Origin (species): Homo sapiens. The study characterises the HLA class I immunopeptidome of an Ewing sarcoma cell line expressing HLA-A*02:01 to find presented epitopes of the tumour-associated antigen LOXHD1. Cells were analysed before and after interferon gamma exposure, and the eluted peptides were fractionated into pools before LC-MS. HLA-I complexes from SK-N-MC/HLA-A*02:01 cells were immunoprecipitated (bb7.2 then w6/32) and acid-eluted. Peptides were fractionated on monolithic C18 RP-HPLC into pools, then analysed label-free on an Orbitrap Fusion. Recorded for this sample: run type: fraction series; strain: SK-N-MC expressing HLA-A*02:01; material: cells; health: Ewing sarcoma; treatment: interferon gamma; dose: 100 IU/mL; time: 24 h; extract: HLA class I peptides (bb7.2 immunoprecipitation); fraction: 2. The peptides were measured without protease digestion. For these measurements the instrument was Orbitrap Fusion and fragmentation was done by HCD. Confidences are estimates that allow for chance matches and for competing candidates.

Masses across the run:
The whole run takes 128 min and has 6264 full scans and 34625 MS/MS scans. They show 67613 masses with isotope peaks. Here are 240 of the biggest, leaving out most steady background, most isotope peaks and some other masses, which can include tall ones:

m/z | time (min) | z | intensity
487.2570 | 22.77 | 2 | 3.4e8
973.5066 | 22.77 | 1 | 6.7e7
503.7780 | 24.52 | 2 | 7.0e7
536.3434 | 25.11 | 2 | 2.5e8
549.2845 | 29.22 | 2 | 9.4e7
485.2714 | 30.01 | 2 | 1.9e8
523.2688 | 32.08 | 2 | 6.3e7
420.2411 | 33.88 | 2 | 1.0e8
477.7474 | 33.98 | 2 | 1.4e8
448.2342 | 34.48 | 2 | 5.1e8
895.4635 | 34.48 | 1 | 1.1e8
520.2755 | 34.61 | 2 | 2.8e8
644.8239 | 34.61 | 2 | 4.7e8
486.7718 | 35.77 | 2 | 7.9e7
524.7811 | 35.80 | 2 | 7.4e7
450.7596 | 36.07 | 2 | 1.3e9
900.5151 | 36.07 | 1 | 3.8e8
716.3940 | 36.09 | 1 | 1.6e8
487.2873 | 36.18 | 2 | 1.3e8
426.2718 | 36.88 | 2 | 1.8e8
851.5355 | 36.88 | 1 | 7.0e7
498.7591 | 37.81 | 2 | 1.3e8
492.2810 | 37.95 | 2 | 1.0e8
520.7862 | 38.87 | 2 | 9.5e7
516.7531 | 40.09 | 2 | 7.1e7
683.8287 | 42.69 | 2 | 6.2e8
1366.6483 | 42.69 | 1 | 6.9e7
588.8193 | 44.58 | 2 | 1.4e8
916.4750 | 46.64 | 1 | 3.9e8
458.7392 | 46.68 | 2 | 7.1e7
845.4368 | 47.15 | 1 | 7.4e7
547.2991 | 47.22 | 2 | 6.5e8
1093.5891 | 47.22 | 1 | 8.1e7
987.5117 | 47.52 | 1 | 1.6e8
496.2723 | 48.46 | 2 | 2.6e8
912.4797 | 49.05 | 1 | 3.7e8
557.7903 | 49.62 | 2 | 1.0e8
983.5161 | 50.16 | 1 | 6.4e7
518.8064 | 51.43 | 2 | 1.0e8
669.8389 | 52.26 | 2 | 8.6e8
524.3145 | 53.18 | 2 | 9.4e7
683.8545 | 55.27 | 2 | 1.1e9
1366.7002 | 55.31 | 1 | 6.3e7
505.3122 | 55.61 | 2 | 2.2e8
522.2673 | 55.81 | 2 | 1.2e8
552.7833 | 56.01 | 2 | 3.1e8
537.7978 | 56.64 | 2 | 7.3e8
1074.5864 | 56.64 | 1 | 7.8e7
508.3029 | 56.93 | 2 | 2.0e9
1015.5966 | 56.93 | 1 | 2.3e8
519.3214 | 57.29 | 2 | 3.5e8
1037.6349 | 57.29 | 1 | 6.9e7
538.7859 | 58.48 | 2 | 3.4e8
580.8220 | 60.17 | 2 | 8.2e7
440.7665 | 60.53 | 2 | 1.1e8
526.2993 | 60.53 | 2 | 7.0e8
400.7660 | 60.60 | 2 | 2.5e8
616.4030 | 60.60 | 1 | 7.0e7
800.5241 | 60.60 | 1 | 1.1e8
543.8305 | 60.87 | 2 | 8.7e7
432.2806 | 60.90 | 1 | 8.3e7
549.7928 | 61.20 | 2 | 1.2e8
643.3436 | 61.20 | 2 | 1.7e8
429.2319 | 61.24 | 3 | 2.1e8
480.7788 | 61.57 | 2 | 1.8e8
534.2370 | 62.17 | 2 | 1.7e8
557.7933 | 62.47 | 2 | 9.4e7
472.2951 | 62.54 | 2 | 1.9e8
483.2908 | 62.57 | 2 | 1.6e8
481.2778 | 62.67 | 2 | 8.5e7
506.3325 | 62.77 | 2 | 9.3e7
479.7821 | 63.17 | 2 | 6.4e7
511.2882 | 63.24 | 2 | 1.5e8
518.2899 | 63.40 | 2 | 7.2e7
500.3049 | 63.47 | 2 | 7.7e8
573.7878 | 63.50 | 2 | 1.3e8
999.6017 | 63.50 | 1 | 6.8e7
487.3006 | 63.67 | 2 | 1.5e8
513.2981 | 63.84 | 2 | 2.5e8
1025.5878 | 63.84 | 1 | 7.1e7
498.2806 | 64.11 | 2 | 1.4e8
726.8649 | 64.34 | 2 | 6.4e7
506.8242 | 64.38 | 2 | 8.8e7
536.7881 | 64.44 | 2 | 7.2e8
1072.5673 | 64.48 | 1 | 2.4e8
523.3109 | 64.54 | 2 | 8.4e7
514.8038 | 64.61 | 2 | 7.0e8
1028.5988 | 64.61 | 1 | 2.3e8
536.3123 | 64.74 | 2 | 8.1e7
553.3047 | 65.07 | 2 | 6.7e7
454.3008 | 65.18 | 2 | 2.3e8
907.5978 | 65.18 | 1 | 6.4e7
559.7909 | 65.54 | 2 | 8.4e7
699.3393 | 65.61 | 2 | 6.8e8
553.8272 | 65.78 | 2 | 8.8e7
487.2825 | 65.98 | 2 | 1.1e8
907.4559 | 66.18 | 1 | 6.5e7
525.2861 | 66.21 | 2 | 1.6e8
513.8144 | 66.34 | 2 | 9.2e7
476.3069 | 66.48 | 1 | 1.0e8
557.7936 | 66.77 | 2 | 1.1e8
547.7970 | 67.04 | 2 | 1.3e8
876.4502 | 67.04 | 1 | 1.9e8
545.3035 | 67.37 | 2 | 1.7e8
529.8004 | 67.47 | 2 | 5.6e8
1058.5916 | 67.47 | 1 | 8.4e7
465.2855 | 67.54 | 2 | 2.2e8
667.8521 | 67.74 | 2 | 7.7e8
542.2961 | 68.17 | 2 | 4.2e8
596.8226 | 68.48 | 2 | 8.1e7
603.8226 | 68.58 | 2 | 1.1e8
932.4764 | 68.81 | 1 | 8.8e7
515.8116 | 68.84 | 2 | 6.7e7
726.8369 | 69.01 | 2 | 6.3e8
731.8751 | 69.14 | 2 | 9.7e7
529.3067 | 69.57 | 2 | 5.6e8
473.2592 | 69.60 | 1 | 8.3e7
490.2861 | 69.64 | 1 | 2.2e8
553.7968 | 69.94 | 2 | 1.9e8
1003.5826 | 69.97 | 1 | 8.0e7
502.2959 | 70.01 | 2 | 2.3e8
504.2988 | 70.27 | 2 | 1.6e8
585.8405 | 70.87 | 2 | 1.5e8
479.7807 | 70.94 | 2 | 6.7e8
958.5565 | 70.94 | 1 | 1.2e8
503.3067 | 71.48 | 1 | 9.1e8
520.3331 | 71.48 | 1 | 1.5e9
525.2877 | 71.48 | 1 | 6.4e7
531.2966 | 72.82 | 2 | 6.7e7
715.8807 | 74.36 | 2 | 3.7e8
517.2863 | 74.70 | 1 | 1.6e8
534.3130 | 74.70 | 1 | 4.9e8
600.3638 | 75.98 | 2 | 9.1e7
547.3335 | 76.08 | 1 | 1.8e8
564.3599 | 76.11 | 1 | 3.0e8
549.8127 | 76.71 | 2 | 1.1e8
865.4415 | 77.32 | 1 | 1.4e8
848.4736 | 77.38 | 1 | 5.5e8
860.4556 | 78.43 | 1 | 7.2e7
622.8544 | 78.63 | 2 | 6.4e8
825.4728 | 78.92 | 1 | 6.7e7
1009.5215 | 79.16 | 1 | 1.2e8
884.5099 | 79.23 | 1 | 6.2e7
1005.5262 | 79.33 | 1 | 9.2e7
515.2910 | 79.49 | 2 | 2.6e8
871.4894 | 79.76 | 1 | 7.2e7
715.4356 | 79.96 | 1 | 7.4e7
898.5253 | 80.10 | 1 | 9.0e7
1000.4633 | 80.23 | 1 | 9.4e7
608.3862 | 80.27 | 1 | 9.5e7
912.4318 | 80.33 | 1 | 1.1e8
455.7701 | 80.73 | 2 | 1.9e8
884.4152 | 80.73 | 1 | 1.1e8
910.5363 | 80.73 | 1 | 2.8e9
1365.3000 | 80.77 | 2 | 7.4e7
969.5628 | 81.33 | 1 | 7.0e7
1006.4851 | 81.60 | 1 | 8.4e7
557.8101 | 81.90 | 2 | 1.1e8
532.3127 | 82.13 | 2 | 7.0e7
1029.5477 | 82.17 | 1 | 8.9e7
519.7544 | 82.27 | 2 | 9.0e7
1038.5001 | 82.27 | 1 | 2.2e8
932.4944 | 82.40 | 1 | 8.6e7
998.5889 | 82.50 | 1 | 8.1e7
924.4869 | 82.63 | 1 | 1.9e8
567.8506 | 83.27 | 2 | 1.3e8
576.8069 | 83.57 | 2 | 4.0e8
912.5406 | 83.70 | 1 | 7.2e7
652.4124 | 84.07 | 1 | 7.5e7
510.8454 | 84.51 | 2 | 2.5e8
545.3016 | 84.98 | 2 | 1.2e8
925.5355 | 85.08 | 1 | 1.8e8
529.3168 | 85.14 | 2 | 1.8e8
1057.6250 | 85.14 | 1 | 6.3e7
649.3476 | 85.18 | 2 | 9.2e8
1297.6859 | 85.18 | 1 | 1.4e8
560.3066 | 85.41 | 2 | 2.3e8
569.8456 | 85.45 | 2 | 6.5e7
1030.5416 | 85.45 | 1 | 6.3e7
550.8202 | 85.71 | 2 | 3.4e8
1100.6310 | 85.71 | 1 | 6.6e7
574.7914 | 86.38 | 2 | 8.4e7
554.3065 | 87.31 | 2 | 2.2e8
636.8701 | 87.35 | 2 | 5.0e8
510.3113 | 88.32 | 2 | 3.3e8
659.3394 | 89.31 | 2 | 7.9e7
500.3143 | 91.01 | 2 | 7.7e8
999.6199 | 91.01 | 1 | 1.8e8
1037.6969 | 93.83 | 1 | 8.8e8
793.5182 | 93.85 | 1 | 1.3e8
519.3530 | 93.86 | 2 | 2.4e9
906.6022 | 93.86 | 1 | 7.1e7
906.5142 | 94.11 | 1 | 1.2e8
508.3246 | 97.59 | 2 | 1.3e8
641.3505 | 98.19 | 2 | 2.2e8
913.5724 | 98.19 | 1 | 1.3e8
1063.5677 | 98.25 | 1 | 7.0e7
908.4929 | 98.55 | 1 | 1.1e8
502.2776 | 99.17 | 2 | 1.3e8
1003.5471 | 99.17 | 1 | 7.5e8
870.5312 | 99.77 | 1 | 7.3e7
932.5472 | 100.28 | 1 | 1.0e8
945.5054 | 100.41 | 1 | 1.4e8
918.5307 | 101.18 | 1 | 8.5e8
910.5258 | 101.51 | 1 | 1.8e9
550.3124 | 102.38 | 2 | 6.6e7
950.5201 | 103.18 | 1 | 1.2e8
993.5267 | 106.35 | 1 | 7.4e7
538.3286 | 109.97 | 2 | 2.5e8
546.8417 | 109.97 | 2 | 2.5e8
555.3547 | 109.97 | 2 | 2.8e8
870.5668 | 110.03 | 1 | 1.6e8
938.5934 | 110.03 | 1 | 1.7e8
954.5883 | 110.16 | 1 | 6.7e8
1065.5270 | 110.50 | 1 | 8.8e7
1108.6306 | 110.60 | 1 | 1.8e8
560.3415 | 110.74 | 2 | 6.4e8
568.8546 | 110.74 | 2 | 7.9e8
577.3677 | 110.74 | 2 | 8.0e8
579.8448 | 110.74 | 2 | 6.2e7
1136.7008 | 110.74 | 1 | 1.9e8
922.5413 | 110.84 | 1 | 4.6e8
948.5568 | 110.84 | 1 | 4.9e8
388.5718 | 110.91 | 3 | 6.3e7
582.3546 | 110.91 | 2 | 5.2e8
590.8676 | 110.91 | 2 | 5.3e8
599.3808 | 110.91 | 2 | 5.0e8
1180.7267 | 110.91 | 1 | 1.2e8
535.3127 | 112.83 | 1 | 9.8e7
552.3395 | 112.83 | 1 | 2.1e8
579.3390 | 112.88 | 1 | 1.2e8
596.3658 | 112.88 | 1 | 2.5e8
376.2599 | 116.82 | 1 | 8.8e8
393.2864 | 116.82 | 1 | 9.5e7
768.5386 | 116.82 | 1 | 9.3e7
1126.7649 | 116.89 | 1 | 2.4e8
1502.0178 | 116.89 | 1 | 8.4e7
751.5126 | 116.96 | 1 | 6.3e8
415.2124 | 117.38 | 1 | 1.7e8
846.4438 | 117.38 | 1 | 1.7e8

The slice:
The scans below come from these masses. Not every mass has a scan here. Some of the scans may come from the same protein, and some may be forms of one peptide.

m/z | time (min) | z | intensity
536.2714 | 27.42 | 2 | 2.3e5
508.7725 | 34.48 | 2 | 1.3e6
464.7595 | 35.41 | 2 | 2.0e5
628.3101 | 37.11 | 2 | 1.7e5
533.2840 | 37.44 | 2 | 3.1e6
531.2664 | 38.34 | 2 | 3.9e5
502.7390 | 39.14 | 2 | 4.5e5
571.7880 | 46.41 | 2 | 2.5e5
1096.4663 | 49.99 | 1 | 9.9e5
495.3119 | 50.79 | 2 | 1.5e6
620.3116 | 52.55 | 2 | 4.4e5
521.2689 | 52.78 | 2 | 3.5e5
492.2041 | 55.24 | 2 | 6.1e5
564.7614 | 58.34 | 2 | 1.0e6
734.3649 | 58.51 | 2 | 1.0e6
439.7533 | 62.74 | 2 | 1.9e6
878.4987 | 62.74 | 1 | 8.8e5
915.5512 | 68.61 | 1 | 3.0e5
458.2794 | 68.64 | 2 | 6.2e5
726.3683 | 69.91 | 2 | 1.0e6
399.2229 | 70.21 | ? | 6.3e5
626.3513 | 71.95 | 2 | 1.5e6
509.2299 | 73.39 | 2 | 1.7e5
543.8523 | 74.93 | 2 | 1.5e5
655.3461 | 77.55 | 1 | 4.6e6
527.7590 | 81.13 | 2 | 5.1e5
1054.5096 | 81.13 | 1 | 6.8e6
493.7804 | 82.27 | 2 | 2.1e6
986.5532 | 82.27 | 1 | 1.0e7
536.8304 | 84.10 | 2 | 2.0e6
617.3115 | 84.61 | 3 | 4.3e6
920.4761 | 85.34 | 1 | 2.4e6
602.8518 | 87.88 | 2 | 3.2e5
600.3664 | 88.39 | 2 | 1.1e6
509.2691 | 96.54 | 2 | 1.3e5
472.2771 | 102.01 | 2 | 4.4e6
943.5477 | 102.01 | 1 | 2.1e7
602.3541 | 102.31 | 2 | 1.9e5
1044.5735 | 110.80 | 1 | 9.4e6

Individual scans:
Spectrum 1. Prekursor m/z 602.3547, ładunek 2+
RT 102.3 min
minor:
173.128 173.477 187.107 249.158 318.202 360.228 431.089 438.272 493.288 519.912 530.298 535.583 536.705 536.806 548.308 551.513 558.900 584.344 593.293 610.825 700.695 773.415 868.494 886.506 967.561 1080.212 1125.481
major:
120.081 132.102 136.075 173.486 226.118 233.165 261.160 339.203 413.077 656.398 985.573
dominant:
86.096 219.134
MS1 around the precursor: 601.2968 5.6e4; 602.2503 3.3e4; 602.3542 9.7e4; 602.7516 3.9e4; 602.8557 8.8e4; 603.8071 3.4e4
Proposed peptide: FLVSTPQIVSL
Match confidence: near certain
Next best: -
What each peak is:
| m/z | ion |
|---|---|
| 86.096 | L/I immonium |
| 120.081 | F immonium |
| 132.102 | y(1) |
| 187.107 | int VS |
| 219.134 | y(2) |
| 226.118 | int PQ |
| 233.165 | a(2) |
| 261.160 | b(2) |
| 318.202 | y(3) |
| 339.203 | int PQI |
| 360.228 | b(3) |
| 438.272 | int PQIV |
| 530.298 | b(5)-H2O |
| 548.308 | b(5) |
| 656.398 | y(6) |
| 773.415 | b(7) |
| 868.494 | b(8)-H2O |
| 886.506 | b(8) |
| 967.561 | b(9)-H2O |
| 985.573 | b(9) |

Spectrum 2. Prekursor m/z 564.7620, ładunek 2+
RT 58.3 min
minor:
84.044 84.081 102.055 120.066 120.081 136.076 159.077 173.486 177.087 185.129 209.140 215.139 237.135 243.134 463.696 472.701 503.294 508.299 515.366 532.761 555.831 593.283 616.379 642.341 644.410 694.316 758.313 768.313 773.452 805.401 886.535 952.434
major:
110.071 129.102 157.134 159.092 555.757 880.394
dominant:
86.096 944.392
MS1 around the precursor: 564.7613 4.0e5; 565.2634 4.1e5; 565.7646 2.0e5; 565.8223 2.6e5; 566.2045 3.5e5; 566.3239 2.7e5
Proposed peptide: ALWDRYM[Oxidation]GT
Match confidence: near certain
Next best: -
What each peak is:
| m/z | ion |
|---|---|
| 86.096 | L/I immonium |
| 102.055 | y(1)-H2O |
| 120.066 | y(1) |
| 136.076 | Y immonium |
| 157.134 | a(2) |
| 159.077 | y(2)-H2O |
| 159.092 | W immonium |
| 177.087 | y(2) |
| 185.129 | b(2) |
| 463.696 | y(7)-H2O++ |
| 472.701 | y(7)++ |
| 532.761 | precursor-CH4SO++ |
| 555.757 | precursor-H2O++ |
| 642.341 | b(5) |
| 694.316 | y(6)-CH4SO |
| 758.313 | y(6) |
| 805.401 | b(6) |
| 880.394 | y(7)-CH4SO |
| 944.392 | y(7) |
| 952.434 | b(7) |

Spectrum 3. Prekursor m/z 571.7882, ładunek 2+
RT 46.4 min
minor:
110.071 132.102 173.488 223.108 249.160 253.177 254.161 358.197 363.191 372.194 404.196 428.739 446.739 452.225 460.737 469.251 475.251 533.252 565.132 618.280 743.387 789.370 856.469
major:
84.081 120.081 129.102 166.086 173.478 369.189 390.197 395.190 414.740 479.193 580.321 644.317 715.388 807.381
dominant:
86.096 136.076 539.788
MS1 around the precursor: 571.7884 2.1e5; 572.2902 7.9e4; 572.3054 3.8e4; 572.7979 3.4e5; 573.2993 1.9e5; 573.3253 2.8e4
Proposed peptide: RPDM[Oxidation]KYIGF
Match confidence: near certain
Next best: -
What each peak is:
| m/z | ion |
|---|---|
| 84.081 | K-NH3 immonium |
| 86.096 | L/I immonium |
| 120.081 | F immonium |
| 136.076 | Y immonium |
| 166.086 | y(1) |
| 223.108 | y(2) |
| 254.161 | b(2) |
| 369.189 | b(3) |
| 395.190 | b(6)-H2O++ |
| 404.196 | b(6)++ |
| 452.225 | b(7)-NH3++ |
| 460.737 | b(7)++ |
| 539.788 | precursor-CH4SO++ |
| 580.321 | b(5)-CH4SO |
| 644.317 | b(5) |
| 743.387 | b(6)-CH4SO |
| 789.370 | b(6)-H2O |
| 807.381 | b(6) |
| 856.469 | b(7)-CH4SO |

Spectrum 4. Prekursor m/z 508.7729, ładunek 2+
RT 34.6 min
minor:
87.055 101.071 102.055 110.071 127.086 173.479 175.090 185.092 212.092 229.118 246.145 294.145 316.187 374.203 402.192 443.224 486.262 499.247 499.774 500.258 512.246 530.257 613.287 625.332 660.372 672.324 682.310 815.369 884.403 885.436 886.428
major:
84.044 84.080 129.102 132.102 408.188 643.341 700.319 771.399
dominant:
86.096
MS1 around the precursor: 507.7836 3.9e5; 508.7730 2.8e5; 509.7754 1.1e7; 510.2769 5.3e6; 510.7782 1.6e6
Proposed peptide: KQDGTIQNL
Match confidence: very likely
Next best: -
What each peak is:
| m/z | ion |
|---|---|
| 84.044 | Q-NH3 immonium |
| 84.080 | K-NH3 immonium |
| 86.096 | L/I immonium |
| 87.055 | N immonium |
| 101.071 | Q immonium |
| 132.102 | y(1) |
| 229.118 | y(2)-NH3 |
| 246.145 | y(2) |
| 374.203 | y(3) |
| 443.224 | b(8)++ |
| 500.258 | precursor-NH3++ |
| 512.246 | b(5)-H2O |
| 530.257 | b(5) |
| 625.332 | b(6)-H2O |
| 643.341 | b(6) |
| 771.399 | b(7) |
| 885.436 | b(8) |
Likely co-fragmented peptide: RMNPNSPSI (2+, m/z 508.25): y(3) 316.187, b(3) 402.192, b(4) 499.247, b(5) 613.287, b(6) 700.319, b(8) 884.403

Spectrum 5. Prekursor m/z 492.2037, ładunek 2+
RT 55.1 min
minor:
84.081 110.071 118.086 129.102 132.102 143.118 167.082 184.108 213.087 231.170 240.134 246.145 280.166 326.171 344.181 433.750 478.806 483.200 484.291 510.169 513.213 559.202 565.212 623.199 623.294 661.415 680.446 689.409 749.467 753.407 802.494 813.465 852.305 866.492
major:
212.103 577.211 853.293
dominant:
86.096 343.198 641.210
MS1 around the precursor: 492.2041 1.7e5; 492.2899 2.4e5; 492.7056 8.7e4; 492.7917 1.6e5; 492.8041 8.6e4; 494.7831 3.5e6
Proposed peptide: GMM[Oxidation]SSMPQV
Match confidence: toss-up
Next best: GM[Oxidation]MSSMPQV (long shot); GMMSSM[Oxidation]PQV (long shot)
What each peak is (first sequence):
| m/z | ion |
|---|---|
| 118.086 | y(1) |
| 246.145 | y(2) |
| 326.171 | y(3)-NH3 |
| 343.198 | y(3) |
| 483.200 | precursor-H2O++ |
| 510.169 | b(5) |
| 577.211 | b(6)-CH4SO |
| 623.199 | b(6)-H2O |
| 641.210 | b(6) |

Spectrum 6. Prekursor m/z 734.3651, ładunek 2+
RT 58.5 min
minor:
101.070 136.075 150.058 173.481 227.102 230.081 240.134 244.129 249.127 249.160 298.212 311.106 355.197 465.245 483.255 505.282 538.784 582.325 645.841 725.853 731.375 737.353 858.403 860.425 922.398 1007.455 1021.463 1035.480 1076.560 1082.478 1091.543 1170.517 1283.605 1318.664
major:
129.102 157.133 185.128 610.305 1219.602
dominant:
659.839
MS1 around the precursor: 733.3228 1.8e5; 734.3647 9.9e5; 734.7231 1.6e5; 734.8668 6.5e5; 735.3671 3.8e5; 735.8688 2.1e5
Proposed peptide: ALIYM[Oxidation]EPEKQVM
Match confidence: near certain
Next best: -
What each peak is:
| m/z | ion |
|---|---|
| 101.070 | Q immonium |
| 136.075 | Y immonium |
| 150.058 | y(1) |
| 157.133 | a(2) |
| 185.128 | b(2) |
| 227.102 | int EP |
| 249.127 | y(2) |
| 298.212 | b(3) |
| 311.106 | int YM[Oxidation] |
| 355.197 | int PEK |
| 483.255 | int PEKQ |
| 505.282 | y(4) |
| 582.325 | int PEKQV |
| 610.305 | b(10)++ |
| 659.839 | b(11)++ |
| 725.853 | precursor-NH3++ |
| 731.375 | y(6) |
| 737.353 | b(6) |
| 860.425 | y(7) |
| 1007.455 | y(8) |
| 1091.543 | b(9) |
| 1170.517 | y(9) |
| 1219.602 | b(10) |
| 1283.605 | y(10) |
| 1318.664 | b(11) |

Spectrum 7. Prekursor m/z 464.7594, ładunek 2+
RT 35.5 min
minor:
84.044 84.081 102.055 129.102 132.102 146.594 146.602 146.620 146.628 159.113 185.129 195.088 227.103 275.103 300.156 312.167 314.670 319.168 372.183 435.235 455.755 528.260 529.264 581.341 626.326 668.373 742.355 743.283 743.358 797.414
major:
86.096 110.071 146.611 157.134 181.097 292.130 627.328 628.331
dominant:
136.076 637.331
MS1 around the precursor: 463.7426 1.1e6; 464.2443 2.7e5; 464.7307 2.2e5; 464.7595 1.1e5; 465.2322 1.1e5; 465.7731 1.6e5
Proposed peptide: KLGPGQSEI
Match confidence: very likely
Next best: -
What each peak is:
| m/z | ion |
|---|---|
| 84.044 | E-H2O immonium |
| 84.081 | K-NH3 immonium |
| 86.096 | L/I immonium |
| 102.055 | E immonium |
| 132.102 | y(1) |
| 455.755 | precursor-H2O++ |
| 581.341 | b(6) |
| 668.373 | b(7) |
| 797.414 | b(8) |

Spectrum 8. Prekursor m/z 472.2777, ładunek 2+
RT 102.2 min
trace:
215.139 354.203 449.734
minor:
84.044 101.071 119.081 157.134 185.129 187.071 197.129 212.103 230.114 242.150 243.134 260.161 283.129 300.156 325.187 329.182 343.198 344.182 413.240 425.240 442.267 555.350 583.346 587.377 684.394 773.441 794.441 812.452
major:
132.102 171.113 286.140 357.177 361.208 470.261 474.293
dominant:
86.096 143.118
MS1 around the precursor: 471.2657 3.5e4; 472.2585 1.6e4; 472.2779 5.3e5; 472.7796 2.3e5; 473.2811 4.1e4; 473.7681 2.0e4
Proposed peptide: GLDAIITQL
Match confidence: near certain
Next best: -
What each peak is:
| m/z | ion |
|---|---|
| 84.044 | Q-NH3 immonium |
| 86.096 | L/I immonium |
| 101.071 | Q immonium |
| 132.102 | y(1) |
| 143.118 | a(2) |
| 157.134 | int AI-CO |
| 171.113 | b(2) |
| 185.129 | int AI |
| 187.071 | int DA |
| 197.129 | int IT-H2O |
| 212.103 | int TQ-H2O |
| 215.139 | int IT |
| 230.114 | int TQ |
| 242.150 | y(2)-H2O |
| 243.134 | y(2)-NH3 |
| 260.161 | y(2) |
| 286.140 | b(3) |
| 300.156 | int LDA |
| 329.182 | a(4) |
| 343.198 | y(3)-H2O |
| 344.182 | y(3)-NH3 |
| 357.177 | b(4) |
| 361.208 | y(3) |
| 413.240 | int LDAI |
| 442.267 | a(5) |
| 470.261 | b(5) |
| 474.293 | y(4) |
| 555.350 | a(6) |
| 583.346 | b(6) |
| 587.377 | y(5) |
| 684.394 | b(7) |
| 773.441 | y(7) |
| 794.441 | b(8)-H2O |
| 812.452 | b(8) |

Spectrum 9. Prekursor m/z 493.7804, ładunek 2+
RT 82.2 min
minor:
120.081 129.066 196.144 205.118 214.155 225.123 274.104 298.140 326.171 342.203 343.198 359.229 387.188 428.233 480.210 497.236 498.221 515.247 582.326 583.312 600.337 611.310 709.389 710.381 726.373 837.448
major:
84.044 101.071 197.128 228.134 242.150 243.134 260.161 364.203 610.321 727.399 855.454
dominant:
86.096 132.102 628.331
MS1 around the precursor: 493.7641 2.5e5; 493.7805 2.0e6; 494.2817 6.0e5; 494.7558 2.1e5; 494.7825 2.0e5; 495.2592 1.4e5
Proposed peptide: QLTDGIVQI
Match confidence: near certain
Next best: -
What each peak is:
| m/z | ion |
|---|---|
| 84.044 | Q-NH3 immonium |
| 86.096 | L/I immonium |
| 101.071 | a(1) |
| 132.102 | y(1) |
| 214.155 | a(2) |
| 225.123 | b(2)-NH3 |
| 228.134 | int VQ |
| 242.150 | b(2) |
| 243.134 | y(2)-NH3 |
| 260.161 | y(2) |
| 274.104 | int TDG |
| 326.171 | b(3)-NH3 |
| 342.203 | y(3)-NH3 |
| 343.198 | b(3) |
| 359.229 | y(3) |
| 387.188 | int LTDG |
| 497.236 | b(5)-H2O |
| 498.221 | b(5)-NH3 |
| 515.247 | b(5) |
| 600.337 | a(6) |
| 610.321 | b(6)-H2O |
| 611.310 | b(6)-NH3 |
| 628.331 | b(6) |
| 709.389 | b(7)-H2O |
| 727.399 | b(7) |
| 837.448 | b(8)-H2O |
| 855.454 | b(8) |

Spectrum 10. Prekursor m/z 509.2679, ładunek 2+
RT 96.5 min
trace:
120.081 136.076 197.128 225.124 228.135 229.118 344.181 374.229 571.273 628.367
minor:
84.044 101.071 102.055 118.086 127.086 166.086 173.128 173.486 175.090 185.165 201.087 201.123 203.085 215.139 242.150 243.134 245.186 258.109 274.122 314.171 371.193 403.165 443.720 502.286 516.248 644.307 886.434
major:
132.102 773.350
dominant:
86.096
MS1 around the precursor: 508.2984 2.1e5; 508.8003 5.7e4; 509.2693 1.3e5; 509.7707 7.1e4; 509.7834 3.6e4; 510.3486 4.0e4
Proposed peptide: AMAELQELL
Match confidence: near certain
Next best: -
What each peak is:
| m/z | ion |
|---|---|
| 84.044 | E-H2O immonium |
| 86.096 | L/I immonium |
| 101.071 | Q immonium |
| 102.055 | E immonium |
| 132.102 | y(1) |
| 175.090 | a(2) |
| 201.087 | int AE |
| 203.085 | b(2) |
| 215.139 | int EL-CO |
| 225.124 | int EL-H2O |
| 242.150 | int LQ |
| 243.134 | int EL |
| 245.186 | y(2) |
| 258.109 | int QE |
| 274.122 | b(3) |
| 314.171 | int AEL |
| 371.193 | int ELQ |
| 374.229 | y(3) |
| 403.165 | b(4) |
| 502.286 | y(4) |
| 516.248 | b(5) |
| 644.307 | b(6) |
| 773.350 | b(7) |
| 886.434 | b(8) |

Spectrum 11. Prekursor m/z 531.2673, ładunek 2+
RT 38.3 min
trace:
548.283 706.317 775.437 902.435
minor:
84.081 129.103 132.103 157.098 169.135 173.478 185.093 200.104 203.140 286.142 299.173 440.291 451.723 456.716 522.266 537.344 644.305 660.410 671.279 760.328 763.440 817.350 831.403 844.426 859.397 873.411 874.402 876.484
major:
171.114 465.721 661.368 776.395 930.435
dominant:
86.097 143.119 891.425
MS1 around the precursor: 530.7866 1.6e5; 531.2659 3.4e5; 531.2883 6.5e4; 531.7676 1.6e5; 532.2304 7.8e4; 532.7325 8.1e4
Proposed peptide: GLDDSRNTAL
Match confidence: near certain
Next best: -
What each peak is:
| m/z | ion |
|---|---|
| 86.097 | L/I immonium |
| 132.103 | y(1) |
| 143.119 | a(2) |
| 171.114 | b(2) |
| 203.140 | y(2) |
| 286.142 | b(3) |
| 456.716 | b(9)-H2O++ |
| 465.721 | b(9)++ |
| 522.266 | precursor-H2O++ |
| 644.305 | b(6) |
| 661.368 | y(6) |
| 776.395 | y(7) |
| 831.403 | a(8) |
| 859.397 | b(8) |
| 873.411 | y(8)-H2O |
| 874.402 | y(8)-NH3 |
| 891.425 | y(8) |
| 902.435 | a(9) |
| 930.435 | b(9) |

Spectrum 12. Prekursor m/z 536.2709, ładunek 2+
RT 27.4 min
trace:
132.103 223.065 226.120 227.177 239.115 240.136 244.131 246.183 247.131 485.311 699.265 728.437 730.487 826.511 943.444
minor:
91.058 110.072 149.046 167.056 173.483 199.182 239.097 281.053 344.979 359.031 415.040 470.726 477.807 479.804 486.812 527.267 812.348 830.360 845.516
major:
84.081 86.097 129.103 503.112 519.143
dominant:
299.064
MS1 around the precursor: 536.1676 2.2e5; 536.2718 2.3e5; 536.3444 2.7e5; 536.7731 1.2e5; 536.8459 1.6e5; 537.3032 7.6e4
Proposed peptide: KLSEHTEDL
Match confidence: near certain
Next best: -
What each peak is:
| m/z | ion |
|---|---|
| 84.081 | K-NH3 immonium |
| 86.097 | L/I immonium |
| 110.072 | H immonium |
| 132.103 | y(1) |
| 247.131 | y(2) |
| 470.726 | b(8)++ |
| 527.267 | precursor-H2O++ |
| 812.348 | y(7)-H2O |
| 830.360 | y(7) |
| 943.444 | y(8) |

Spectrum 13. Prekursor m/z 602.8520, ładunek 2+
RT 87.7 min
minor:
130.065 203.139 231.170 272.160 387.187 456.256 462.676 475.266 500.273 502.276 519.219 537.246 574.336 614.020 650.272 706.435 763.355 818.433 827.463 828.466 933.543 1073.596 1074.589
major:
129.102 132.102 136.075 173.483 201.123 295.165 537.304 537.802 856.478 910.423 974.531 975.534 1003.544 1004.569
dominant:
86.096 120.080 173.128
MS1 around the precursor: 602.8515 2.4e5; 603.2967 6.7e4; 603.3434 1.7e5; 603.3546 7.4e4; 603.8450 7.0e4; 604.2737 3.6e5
Proposed peptide: SLADIKAGAFVL
Match confidence: near certain
Next best: -
What each peak is:
| m/z | ion |
|---|---|
| 86.096 | L/I immonium |
| 120.080 | F immonium |
| 132.102 | y(1) |
| 173.128 | a(2) |
| 201.123 | b(2) |
| 231.170 | y(2) |
| 272.160 | b(3) |
| 387.187 | b(4) |
| 500.273 | b(5) |
| 537.304 | b(11)++ |
| 827.463 | b(9) |
| 933.543 | y(9) |
| 974.531 | b(10) |
| 975.534 | b(10) isotope |
| 1004.569 | y(10) |
| 1073.596 | b(11) |

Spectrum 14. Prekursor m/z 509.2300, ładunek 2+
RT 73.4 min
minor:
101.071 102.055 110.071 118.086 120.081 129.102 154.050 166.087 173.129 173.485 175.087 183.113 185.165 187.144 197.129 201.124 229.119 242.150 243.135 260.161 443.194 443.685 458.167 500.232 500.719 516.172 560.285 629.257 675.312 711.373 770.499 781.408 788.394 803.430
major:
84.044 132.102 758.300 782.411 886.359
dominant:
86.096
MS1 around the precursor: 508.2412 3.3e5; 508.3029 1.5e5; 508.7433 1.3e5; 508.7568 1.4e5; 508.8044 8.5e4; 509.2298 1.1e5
Proposed peptide: none found

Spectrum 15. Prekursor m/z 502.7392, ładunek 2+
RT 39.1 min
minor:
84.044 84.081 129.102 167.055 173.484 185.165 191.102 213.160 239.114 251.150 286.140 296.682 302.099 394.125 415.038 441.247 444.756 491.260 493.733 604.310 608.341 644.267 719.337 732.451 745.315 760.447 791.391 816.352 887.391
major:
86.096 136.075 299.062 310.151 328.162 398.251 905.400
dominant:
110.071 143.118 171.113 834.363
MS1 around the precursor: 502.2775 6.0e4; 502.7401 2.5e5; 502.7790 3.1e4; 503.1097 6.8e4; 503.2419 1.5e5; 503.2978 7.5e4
Proposed peptide: VADDYIHTA
Match confidence: near certain
Next best: -
What each peak is:
| m/z | ion |
|---|---|
| 86.096 | L/I immonium |
| 110.071 | H immonium |
| 136.075 | Y immonium |
| 143.118 | a(2) |
| 171.113 | b(2) |
| 191.102 | y(2) |
| 239.114 | int HT |
| 251.150 | int IH |
| 286.140 | b(3) |
| 302.099 | int ADD |
| 310.151 | y(3)-H2O |
| 328.162 | y(3) |
| 394.125 | int DDY |
| 441.247 | y(4) |
| 493.733 | precursor-H2O++ |
| 604.310 | y(5) |
| 719.337 | y(6) |
| 816.352 | y(7)-H2O |
| 834.363 | y(7) |
| 887.391 | y(8)-H2O |
| 905.400 | y(8) |

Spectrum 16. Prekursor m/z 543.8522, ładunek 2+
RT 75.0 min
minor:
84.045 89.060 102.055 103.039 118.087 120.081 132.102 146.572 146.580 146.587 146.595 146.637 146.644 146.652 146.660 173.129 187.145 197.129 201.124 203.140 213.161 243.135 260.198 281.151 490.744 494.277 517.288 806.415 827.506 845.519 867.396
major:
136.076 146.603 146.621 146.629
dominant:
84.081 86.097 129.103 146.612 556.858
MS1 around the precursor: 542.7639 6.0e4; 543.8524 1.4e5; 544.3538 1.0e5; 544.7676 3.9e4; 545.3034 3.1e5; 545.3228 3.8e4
Proposed peptide: KLVMEIIKL
Match confidence: toss-up
Next best: -
What each peak is:
| m/z | ion |
|---|---|
| 84.045 | E-H2O immonium |
| 84.081 | K-NH3 immonium |
| 86.097 | L/I immonium |
| 102.055 | E immonium |
| 132.102 | y(1) |
| 260.198 | y(2) |
| 827.506 | b(7) |
| 845.519 | y(7) |

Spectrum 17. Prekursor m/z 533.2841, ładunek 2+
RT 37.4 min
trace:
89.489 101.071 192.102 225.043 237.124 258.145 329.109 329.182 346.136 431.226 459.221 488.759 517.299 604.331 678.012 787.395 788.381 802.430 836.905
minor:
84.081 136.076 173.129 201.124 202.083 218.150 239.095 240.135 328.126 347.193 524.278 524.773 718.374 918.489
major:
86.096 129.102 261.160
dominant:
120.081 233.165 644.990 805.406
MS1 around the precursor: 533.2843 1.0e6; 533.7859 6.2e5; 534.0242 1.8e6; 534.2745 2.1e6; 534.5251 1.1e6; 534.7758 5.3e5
Proposed peptide: FISNSGIEKA
Match confidence: near certain
Next best: -
What each peak is:
| m/z | ion |
|---|---|
| 84.081 | K-NH3 immonium |
| 86.096 | L/I immonium |
| 120.081 | F immonium |
| 201.124 | y(2)-NH3 |
| 202.083 | int SN |
| 218.150 | y(2) |
| 233.165 | a(2) |
| 240.135 | int EK-H2O |
| 258.145 | int EK |
| 261.160 | b(2) |
| 329.182 | y(3)-H2O |
| 346.136 | int SNSG |
| 347.193 | y(3) |
| 488.759 | b(9)++ |
| 517.299 | y(5) |
| 524.278 | precursor-H2O++ |
| 524.773 | precursor-NH3++ |
| 604.331 | y(6) |
| 718.374 | y(7) |
| 787.395 | y(8)-H2O |
| 788.381 | y(8)-NH3 |
| 805.406 | y(8) |
| 918.489 | y(9) |

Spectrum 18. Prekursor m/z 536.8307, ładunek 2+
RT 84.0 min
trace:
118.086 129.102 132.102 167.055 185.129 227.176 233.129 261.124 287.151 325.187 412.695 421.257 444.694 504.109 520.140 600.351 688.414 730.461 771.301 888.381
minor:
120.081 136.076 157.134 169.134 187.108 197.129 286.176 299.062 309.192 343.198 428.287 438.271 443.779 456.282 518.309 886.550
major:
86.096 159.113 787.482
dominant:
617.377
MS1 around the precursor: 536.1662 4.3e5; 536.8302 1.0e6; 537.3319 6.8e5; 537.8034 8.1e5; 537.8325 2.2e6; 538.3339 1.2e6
Proposed peptide: SVVGIPVFRV
Match confidence: near certain
Next best: -
What each peak is:
| m/z | ion |
|---|---|
| 86.096 | L/I immonium |
| 118.086 | y(1) |
| 120.081 | F immonium |
| 159.113 | a(2) |
| 169.134 | int PV-CO |
| 187.108 | b(2) |
| 197.129 | int PV |
| 286.176 | b(3) |
| 309.192 | y(5)++ |
| 325.187 | b(4)-H2O |
| 343.198 | b(4) |
| 421.257 | y(3) |
| 428.287 | a(5) |
| 438.271 | b(5)-H2O |
| 443.779 | y(8)++ |
| 456.282 | b(5) |
| 600.351 | y(5)-NH3 |
| 617.377 | y(5) |
| 730.461 | y(6) |
| 787.482 | y(7) |
| 886.550 | y(8) |

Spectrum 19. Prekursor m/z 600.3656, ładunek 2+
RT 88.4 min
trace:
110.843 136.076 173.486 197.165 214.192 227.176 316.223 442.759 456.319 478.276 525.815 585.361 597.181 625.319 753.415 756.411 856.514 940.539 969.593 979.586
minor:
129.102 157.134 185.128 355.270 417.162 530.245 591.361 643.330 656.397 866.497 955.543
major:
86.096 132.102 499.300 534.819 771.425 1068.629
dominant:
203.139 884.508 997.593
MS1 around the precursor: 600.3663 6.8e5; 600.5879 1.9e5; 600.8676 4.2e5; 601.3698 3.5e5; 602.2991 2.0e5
Proposed peptide: KLLTEADLIAL
Match confidence: near certain
Next best: -
What each peak is:
| m/z | ion |
|---|---|
| 86.096 | L/I immonium |
| 132.102 | y(1) |
| 185.128 | y(2)-H2O |
| 203.139 | y(2) |
| 214.192 | a(2) |
| 227.176 | int LL |
| 316.223 | y(3) |
| 355.270 | b(3) |
| 417.162 | int TEAD |
| 442.759 | b(8)++ |
| 456.319 | b(4) |
| 499.300 | b(9)++ |
| 525.815 | b(10)-H2O++ |
| 534.819 | b(10)++ |
| 585.361 | b(5) |
| 591.361 | precursor-H2O++ |
| 656.397 | b(6) |
| 753.415 | b(7)-H2O |
| 771.425 | b(7) |
| 856.514 | a(8) |
| 866.497 | b(8)-H2O |
| 884.508 | b(8) |
| 940.539 | y(9)-H2O |
| 969.593 | a(9) |
| 979.586 | b(9)-H2O |
| 997.593 | b(9) |
| 1068.629 | b(10) |

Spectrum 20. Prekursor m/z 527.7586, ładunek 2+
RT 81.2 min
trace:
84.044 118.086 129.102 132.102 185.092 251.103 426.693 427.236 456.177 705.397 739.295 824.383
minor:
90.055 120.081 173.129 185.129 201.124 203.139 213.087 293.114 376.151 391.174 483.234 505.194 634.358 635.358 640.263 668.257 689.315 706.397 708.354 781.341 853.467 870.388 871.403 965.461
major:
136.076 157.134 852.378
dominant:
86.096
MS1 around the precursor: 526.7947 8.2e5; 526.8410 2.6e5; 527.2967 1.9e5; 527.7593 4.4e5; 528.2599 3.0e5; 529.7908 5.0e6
Proposed peptide: ALPDYEYLA
Match confidence: near certain
Next best: -
What each peak is:
| m/z | ion |
|---|---|
| 84.044 | E-H2O immonium |
| 86.096 | L/I immonium |
| 90.055 | y(1) |
| 136.076 | Y immonium |
| 157.134 | a(2) |
| 185.092 | int PD-CO |
| 185.129 | b(2) |
| 203.139 | y(2) |
| 213.087 | int PD |
| 293.114 | int YE |
| 376.151 | int PDY |
| 456.177 | int YEY |
| 505.194 | int PDYE |
| 668.257 | int PDYEY |
| 689.315 | b(6) |
| 781.341 | int PDYEYL |
| 824.383 | a(7) |
| 852.378 | b(7) |
| 870.388 | y(7) |
| 965.461 | b(8) |

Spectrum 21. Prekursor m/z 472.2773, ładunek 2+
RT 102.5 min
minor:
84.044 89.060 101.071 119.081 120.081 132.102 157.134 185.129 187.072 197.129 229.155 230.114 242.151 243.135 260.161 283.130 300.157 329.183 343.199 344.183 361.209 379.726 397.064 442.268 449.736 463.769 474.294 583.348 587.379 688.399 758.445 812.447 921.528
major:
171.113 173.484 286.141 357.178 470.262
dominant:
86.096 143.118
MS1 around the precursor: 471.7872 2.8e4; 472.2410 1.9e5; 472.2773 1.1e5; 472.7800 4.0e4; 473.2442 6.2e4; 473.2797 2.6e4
The same precursor as scan 8 and at about the same time. Shared peaks include scan 8's b(5), b(6), b(8), y(1), y(2), y(3), y(4) and y(5).
Proposed peptide: GLDAIITQL
Match confidence: near certain
Next best: -
What each peak is:
| m/z | ion |
|---|---|
| 84.044 | Q-NH3 immonium |
| 86.096 | L/I immonium |
| 101.071 | Q immonium |
| 132.102 | y(1) |
| 143.118 | a(2) |
| 157.134 | int AI-CO |
| 171.113 | b(2) |
| 185.129 | int AI |
| 187.072 | int DA |
| 230.114 | int TQ |
| 242.151 | y(2)-H2O |
| 243.135 | y(2)-NH3 |
| 260.161 | y(2) |
| 286.141 | b(3) |
| 300.157 | int LDA |
| 329.183 | a(4) |
| 343.199 | y(3)-H2O |
| 344.183 | y(3)-NH3 |
| 357.178 | b(4) |
| 361.209 | y(3) |
| 442.268 | a(5) |
| 463.769 | precursor-NH3++ |
| 470.262 | b(5) |
| 474.294 | y(4) |
| 583.348 | b(6) |
| 587.379 | y(5) |
| 812.447 | b(8) |

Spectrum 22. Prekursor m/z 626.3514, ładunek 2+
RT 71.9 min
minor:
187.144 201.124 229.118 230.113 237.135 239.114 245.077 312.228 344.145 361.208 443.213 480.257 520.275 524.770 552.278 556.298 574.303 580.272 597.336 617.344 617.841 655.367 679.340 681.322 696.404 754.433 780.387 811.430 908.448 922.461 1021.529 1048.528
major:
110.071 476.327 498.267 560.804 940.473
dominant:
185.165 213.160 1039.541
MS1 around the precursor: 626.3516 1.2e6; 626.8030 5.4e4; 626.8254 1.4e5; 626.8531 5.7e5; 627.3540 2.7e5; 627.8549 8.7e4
Proposed peptide: VLVEDVVHTQL
Match confidence: near certain
Next best: -
What each peak is:
| m/z | ion |
|---|---|
| 110.071 | H immonium |
| 185.165 | a(2) |
| 201.124 | int VE-CO |
| 213.160 | b(2) |
| 229.118 | int VE |
| 230.113 | int TQ |
| 237.135 | int VH |
| 239.114 | int HT |
| 245.077 | int ED |
| 312.228 | b(3) |
| 344.145 | int VED |
| 361.208 | y(3) |
| 443.213 | int VEDV |
| 480.257 | y(4)-H2O |
| 498.267 | y(4) |
| 520.275 | y(9)++ |
| 556.298 | b(5) |
| 560.804 | b(10)++ |
| 597.336 | y(5) |
| 617.344 | precursor-H2O++ |
| 617.841 | precursor-NH3++ |
| 655.367 | b(6) |
| 696.404 | y(6) |
| 754.433 | b(7) |
| 811.430 | y(7) |
| 922.461 | y(8)-H2O |
| 940.473 | y(8) |
| 1021.529 | y(9)-H2O |
| 1039.541 | y(9) |

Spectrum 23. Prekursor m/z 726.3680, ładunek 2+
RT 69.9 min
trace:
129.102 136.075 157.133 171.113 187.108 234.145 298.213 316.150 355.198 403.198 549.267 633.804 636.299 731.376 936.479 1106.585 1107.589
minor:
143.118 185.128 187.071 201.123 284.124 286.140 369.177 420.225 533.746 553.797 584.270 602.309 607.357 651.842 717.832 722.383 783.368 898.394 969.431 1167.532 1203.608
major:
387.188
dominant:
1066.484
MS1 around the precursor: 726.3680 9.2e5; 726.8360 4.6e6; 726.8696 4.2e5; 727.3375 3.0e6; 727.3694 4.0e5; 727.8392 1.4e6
Compared with scan 6, this peptide measures about 15.99 Da lighter. Shared peaks include that scan's b(2), b(3) and y(6). Shifted by that mass, divided by the ion's charge: that scan's b(10) to 1203.608, b(10)++ to 602.309, b(11)++ to 651.842.
Proposed peptide: ALIYMEPEKQVM
Match confidence: very likely
Next best: -
What each peak is:
| m/z | ion |
|---|---|
| 136.075 | Y immonium |
| 157.133 | a(2) |
| 185.128 | b(2) |
| 298.213 | b(3) |
| 602.309 | b(10)++ |
| 651.842 | b(11)++ |
| 731.376 | y(6) |
| 1203.608 | b(10) |

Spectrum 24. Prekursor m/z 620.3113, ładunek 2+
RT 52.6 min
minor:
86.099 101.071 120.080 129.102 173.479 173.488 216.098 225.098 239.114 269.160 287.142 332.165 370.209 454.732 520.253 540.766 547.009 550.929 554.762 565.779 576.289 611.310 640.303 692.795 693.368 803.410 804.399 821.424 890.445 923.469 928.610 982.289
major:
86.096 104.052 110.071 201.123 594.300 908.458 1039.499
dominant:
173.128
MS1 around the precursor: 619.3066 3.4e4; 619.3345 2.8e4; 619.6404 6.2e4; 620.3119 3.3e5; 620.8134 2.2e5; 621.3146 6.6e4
Proposed peptide: SLMSQVSHTHL
Match confidence: near certain
Next best: -
What each peak is:
| m/z | ion |
|---|---|
| 86.096 | L/I immonium |
| 101.071 | Q immonium |
| 104.052 | M immonium |
| 110.071 | H immonium |
| 173.128 | a(2) |
| 201.123 | b(2) |
| 216.098 | int SQ |
| 225.098 | int SH |
| 239.114 | int HT |
| 269.160 | y(2) |
| 332.165 | b(3) |
| 370.209 | y(3) |
| 454.732 | y(8)++ |
| 520.253 | y(9)++ |
| 554.762 | b(10)++ |
| 576.289 | y(5)-H2O |
| 594.300 | y(5) |
| 611.310 | precursor-H2O++ |
| 693.368 | y(6) |
| 803.410 | y(7)-H2O |
| 804.399 | y(7)-NH3 |
| 821.424 | y(7) |
| 890.445 | y(8)-H2O |
| 908.458 | y(8) |
| 1039.499 | y(9) |

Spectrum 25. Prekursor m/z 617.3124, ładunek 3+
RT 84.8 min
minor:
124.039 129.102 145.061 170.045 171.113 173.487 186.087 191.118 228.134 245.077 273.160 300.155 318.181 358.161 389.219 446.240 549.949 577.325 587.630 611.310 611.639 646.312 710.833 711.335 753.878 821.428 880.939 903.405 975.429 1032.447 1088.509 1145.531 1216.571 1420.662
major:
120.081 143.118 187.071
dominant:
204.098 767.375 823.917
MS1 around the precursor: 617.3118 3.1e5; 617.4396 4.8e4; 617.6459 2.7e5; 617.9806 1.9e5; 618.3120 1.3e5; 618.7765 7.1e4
Proposed peptide: no reliable match

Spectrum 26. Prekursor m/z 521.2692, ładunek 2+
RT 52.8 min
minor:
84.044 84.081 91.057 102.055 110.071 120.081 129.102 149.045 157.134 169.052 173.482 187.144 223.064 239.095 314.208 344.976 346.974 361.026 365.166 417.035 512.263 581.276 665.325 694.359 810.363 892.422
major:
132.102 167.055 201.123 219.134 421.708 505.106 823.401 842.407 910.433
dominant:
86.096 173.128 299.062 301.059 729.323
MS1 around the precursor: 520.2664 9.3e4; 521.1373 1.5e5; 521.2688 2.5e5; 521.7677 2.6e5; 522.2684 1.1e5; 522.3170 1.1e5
Proposed peptide: KAM[Oxidation]AYLESI
Match confidence: near certain
Next best: -
What each peak is:
| m/z | ion |
|---|---|
| 84.044 | E-H2O immonium |
| 84.081 | K-NH3 immonium |
| 86.096 | L/I immonium |
| 102.055 | E immonium |
| 132.102 | y(1) |
| 201.123 | y(2)-H2O |
| 219.134 | y(2) |
| 512.263 | precursor-H2O++ |
| 581.276 | b(5) |
| 694.359 | b(6) |
| 823.401 | b(7) |
| 892.422 | b(8)-H2O |
| 910.433 | b(8) |

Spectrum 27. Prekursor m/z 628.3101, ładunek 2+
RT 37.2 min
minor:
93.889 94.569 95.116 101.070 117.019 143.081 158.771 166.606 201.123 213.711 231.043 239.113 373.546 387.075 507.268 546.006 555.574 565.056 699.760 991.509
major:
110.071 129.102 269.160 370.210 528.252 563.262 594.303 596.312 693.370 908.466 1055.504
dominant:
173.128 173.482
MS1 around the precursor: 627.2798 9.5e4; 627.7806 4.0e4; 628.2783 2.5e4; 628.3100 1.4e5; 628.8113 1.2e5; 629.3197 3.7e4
Against scan 24, this peptide measures about 16.00 Da heavier. Recurring here: scan 24's b(2), y(2), y(3), y(5), y(6) and y(8). Shifted by that mass, divided by the ion's charge: that scan's y(9) to 1055.504, y(9)++ to 528.252.
Proposed peptide: SLM[Oxidation]SQVSHTHL
Match confidence: near certain
Next best: -
What each peak is:
| m/z | ion |
|---|---|
| 101.070 | Q immonium |
| 110.071 | H immonium |
| 173.128 | a(2) |
| 201.123 | b(2) |
| 239.113 | int HT |
| 269.160 | y(2) |
| 370.210 | y(3) |
| 507.268 | y(4) |
| 528.252 | y(9)++ |
| 594.303 | y(5) |
| 596.312 | precursor-CH4SO++ |
| 693.370 | y(6) |
| 908.466 | y(8) |
| 1055.504 | y(9) |

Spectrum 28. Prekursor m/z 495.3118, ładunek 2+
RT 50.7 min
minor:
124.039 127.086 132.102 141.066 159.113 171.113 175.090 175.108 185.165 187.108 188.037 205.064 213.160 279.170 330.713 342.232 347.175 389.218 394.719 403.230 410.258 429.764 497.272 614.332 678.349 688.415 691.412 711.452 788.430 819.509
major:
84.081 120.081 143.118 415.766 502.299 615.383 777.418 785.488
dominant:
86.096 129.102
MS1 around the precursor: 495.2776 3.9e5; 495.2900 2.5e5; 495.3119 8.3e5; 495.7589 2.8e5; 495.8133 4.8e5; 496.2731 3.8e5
Proposed peptide: GLKGKNIFL
Match confidence: very likely
Next best: -
What each peak is:
| m/z | ion |
|---|---|
| 84.081 | K-NH3 immonium |
| 86.096 | L/I immonium |
| 120.081 | F immonium |
| 132.102 | y(1) |
| 143.118 | a(2) |
| 171.113 | b(2) |
| 279.170 | y(2) |
| 410.258 | y(7)++ |
| 429.764 | b(8)++ |
| 691.412 | y(6) |
| 711.452 | b(7) |
| 819.509 | y(7) |

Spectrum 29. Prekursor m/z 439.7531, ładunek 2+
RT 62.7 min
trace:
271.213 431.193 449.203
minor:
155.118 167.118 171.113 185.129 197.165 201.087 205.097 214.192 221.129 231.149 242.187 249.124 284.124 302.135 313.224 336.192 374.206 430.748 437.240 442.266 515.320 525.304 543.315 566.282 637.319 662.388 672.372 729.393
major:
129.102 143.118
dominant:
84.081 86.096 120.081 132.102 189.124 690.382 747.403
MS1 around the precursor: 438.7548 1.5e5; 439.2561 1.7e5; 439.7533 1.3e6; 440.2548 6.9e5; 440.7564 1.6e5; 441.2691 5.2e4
Proposed peptide: KIAETFGL
Match confidence: near certain
Next best: -
What each peak is:
| m/z | ion |
|---|---|
| 84.081 | K-NH3 immonium |
| 86.096 | L/I immonium |
| 120.081 | F immonium |
| 132.102 | y(1) |
| 171.113 | y(2)-H2O |
| 185.129 | int IA |
| 189.124 | y(2) |
| 201.087 | int AE |
| 205.097 | int FG |
| 214.192 | a(2) |
| 221.129 | int TF-CO |
| 242.187 | b(2) |
| 249.124 | int TF |
| 284.124 | int AET-H2O |
| 302.135 | int AET |
| 313.224 | b(3) |
| 336.192 | y(3) |
| 374.206 | b(7)++ |
| 430.748 | precursor-H2O++ |
| 437.240 | y(4) |
| 442.266 | b(4) |
| 449.203 | int AETF |
| 515.320 | a(5) |
| 525.304 | b(5)-H2O |
| 543.315 | b(5) |
| 566.282 | y(5) |
| 637.319 | y(6) |
| 662.388 | a(6) |
| 672.372 | b(6)-H2O |
| 690.382 | b(6) |
| 729.393 | b(7)-H2O |
| 747.403 | b(7) |

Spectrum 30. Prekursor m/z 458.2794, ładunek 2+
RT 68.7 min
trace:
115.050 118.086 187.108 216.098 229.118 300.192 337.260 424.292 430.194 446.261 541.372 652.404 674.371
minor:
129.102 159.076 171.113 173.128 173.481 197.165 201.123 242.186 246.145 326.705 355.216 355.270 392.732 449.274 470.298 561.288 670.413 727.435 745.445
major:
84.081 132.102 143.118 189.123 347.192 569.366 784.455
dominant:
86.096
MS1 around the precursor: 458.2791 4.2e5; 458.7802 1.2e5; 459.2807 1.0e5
Proposed peptide: KLLDVTGGL
Match confidence: near certain
Next best: -
What each peak is:
| m/z | ion |
|---|---|
| 84.081 | K-NH3 immonium |
| 86.096 | L/I immonium |
| 115.050 | int GG |
| 132.102 | y(1) |
| 159.076 | int TG |
| 171.113 | y(2)-H2O |
| 173.128 | int VT-CO |
| 189.123 | y(2) |
| 201.123 | int VT |
| 216.098 | int TGG |
| 229.118 | int LD |
| 242.186 | b(2) |
| 246.145 | y(3) |
| 326.705 | b(6)-H2O++ |
| 337.260 | b(3)-H2O |
| 347.192 | y(4) |
| 355.216 | b(7)-H2O++ |
| 355.270 | b(3) |
| 392.732 | b(8)++ |
| 446.261 | y(5) |
| 449.274 | precursor-H2O++ |
| 470.298 | b(4) |
| 541.372 | a(5) |
| 561.288 | y(6) |
| 569.366 | b(5) |
| 652.404 | b(6)-H2O |
| 670.413 | b(6) |
| 674.371 | y(7) |
| 727.435 | b(7) |
| 784.455 | b(8) |

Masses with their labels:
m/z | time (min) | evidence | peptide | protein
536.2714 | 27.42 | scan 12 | KLSEHTEDL | NELFA
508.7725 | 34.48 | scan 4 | KQDGTIQNL | PDE4DIP
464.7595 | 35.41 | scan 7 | KLGPGQSEI | PDE4DIP
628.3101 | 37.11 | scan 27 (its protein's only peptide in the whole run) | SLM[Oxidation]SQVSHTHL | TYK2 (rests on one peptide)
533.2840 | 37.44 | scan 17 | FISNSGIEKA | RRAGC (or a close relative)
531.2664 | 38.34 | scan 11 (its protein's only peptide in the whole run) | GLDDSRNTAL | ERI2 (rests on one peptide)
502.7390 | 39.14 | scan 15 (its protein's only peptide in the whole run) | VADDYIHTA | SNX5 (rests on one peptide)
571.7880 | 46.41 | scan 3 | RPDM[Oxidation]KYIGF | LARS1
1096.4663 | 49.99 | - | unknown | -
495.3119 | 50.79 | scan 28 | GLKGKNIFL | LARS1
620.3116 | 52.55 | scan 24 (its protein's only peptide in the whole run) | SLMSQVSHTHL | TYK2 (rests on one peptide)
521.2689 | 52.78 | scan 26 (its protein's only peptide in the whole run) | KAM[Oxidation]AYLESI | PTK2B (rests on one peptide)
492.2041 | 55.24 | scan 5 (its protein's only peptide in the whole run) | GMM[Oxidation]SSMPQV (site uncertain) | RTL9 (rests on one peptide)
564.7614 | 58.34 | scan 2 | ALWDRYM[Oxidation]GT | FIBP
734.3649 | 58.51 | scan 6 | ALIYM[Oxidation]EPEKQVM | LARS1
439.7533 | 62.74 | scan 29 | KIAETFGL | NUB1
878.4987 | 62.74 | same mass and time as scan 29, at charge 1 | KIAETFGL | NUB1
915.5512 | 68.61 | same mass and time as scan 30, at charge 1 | KLLDVTGGL | LAS1L
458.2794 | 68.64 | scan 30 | KLLDVTGGL | LAS1L
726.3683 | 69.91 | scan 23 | ALIYMEPEKQVM | LARS1
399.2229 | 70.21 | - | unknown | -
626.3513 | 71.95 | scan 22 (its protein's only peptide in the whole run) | VLVEDVVHTQL | SUPT3H (rests on one peptide)
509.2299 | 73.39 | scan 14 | unknown | -
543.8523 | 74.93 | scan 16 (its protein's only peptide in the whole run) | KLVMEIIKL (only a guess) | SETX, if the peptide is right (rests on one peptide)
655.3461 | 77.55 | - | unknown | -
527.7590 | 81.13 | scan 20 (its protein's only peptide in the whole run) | ALPDYEYLA | CSTPP1 (rests on one peptide)
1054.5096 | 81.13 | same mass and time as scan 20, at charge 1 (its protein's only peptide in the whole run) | ALPDYEYLA | CSTPP1 (rests on one peptide)
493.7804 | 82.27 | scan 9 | QLTDGIVQI | RMI1
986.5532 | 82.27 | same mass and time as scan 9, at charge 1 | QLTDGIVQI | RMI1
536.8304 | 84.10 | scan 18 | SVVGIPVFRV | THUMPD2
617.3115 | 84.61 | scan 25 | unknown | -
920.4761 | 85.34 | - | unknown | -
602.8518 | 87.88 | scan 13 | SLADIKAGAFVL | THUMPD2
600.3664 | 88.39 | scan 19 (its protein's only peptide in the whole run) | KLLTEADLIAL | TOP3A (rests on one peptide)
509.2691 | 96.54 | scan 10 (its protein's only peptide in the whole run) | AMAELQELL | KDM5A (rests on one peptide)
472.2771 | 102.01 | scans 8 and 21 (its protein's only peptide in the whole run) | GLDAIITQL | RNF126 (rests on one peptide)
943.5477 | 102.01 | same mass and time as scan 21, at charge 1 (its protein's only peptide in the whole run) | GLDAIITQL | RNF126 (rests on one peptide)
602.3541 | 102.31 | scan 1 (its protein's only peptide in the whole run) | FLVSTPQIVSL | E2F8 (rests on one peptide)
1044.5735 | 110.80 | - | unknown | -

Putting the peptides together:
- Scans 3, 6, 23 and 28: 3 peptides of Leucine--tRNA ligase, cytoplasmic (LARS1, Q9P2J5). These scans cover residues 281-289, 308-316 and 504-515 of its 1176 residues.
- Scans 4 and 7: 2 peptides of Myomegalin (PDE4DIP, Q5VU43). These scans cover residues 278-286 and 604-612 of its 2346 residues.
- Scans 13 and 18: 2 peptides of U6 snRNA (guanine-N(2))-methyltransferase THUMPD2 (THUMPD2, Q9BTF0). These scans cover residues 260-269 and 292-303 of its 503 residues.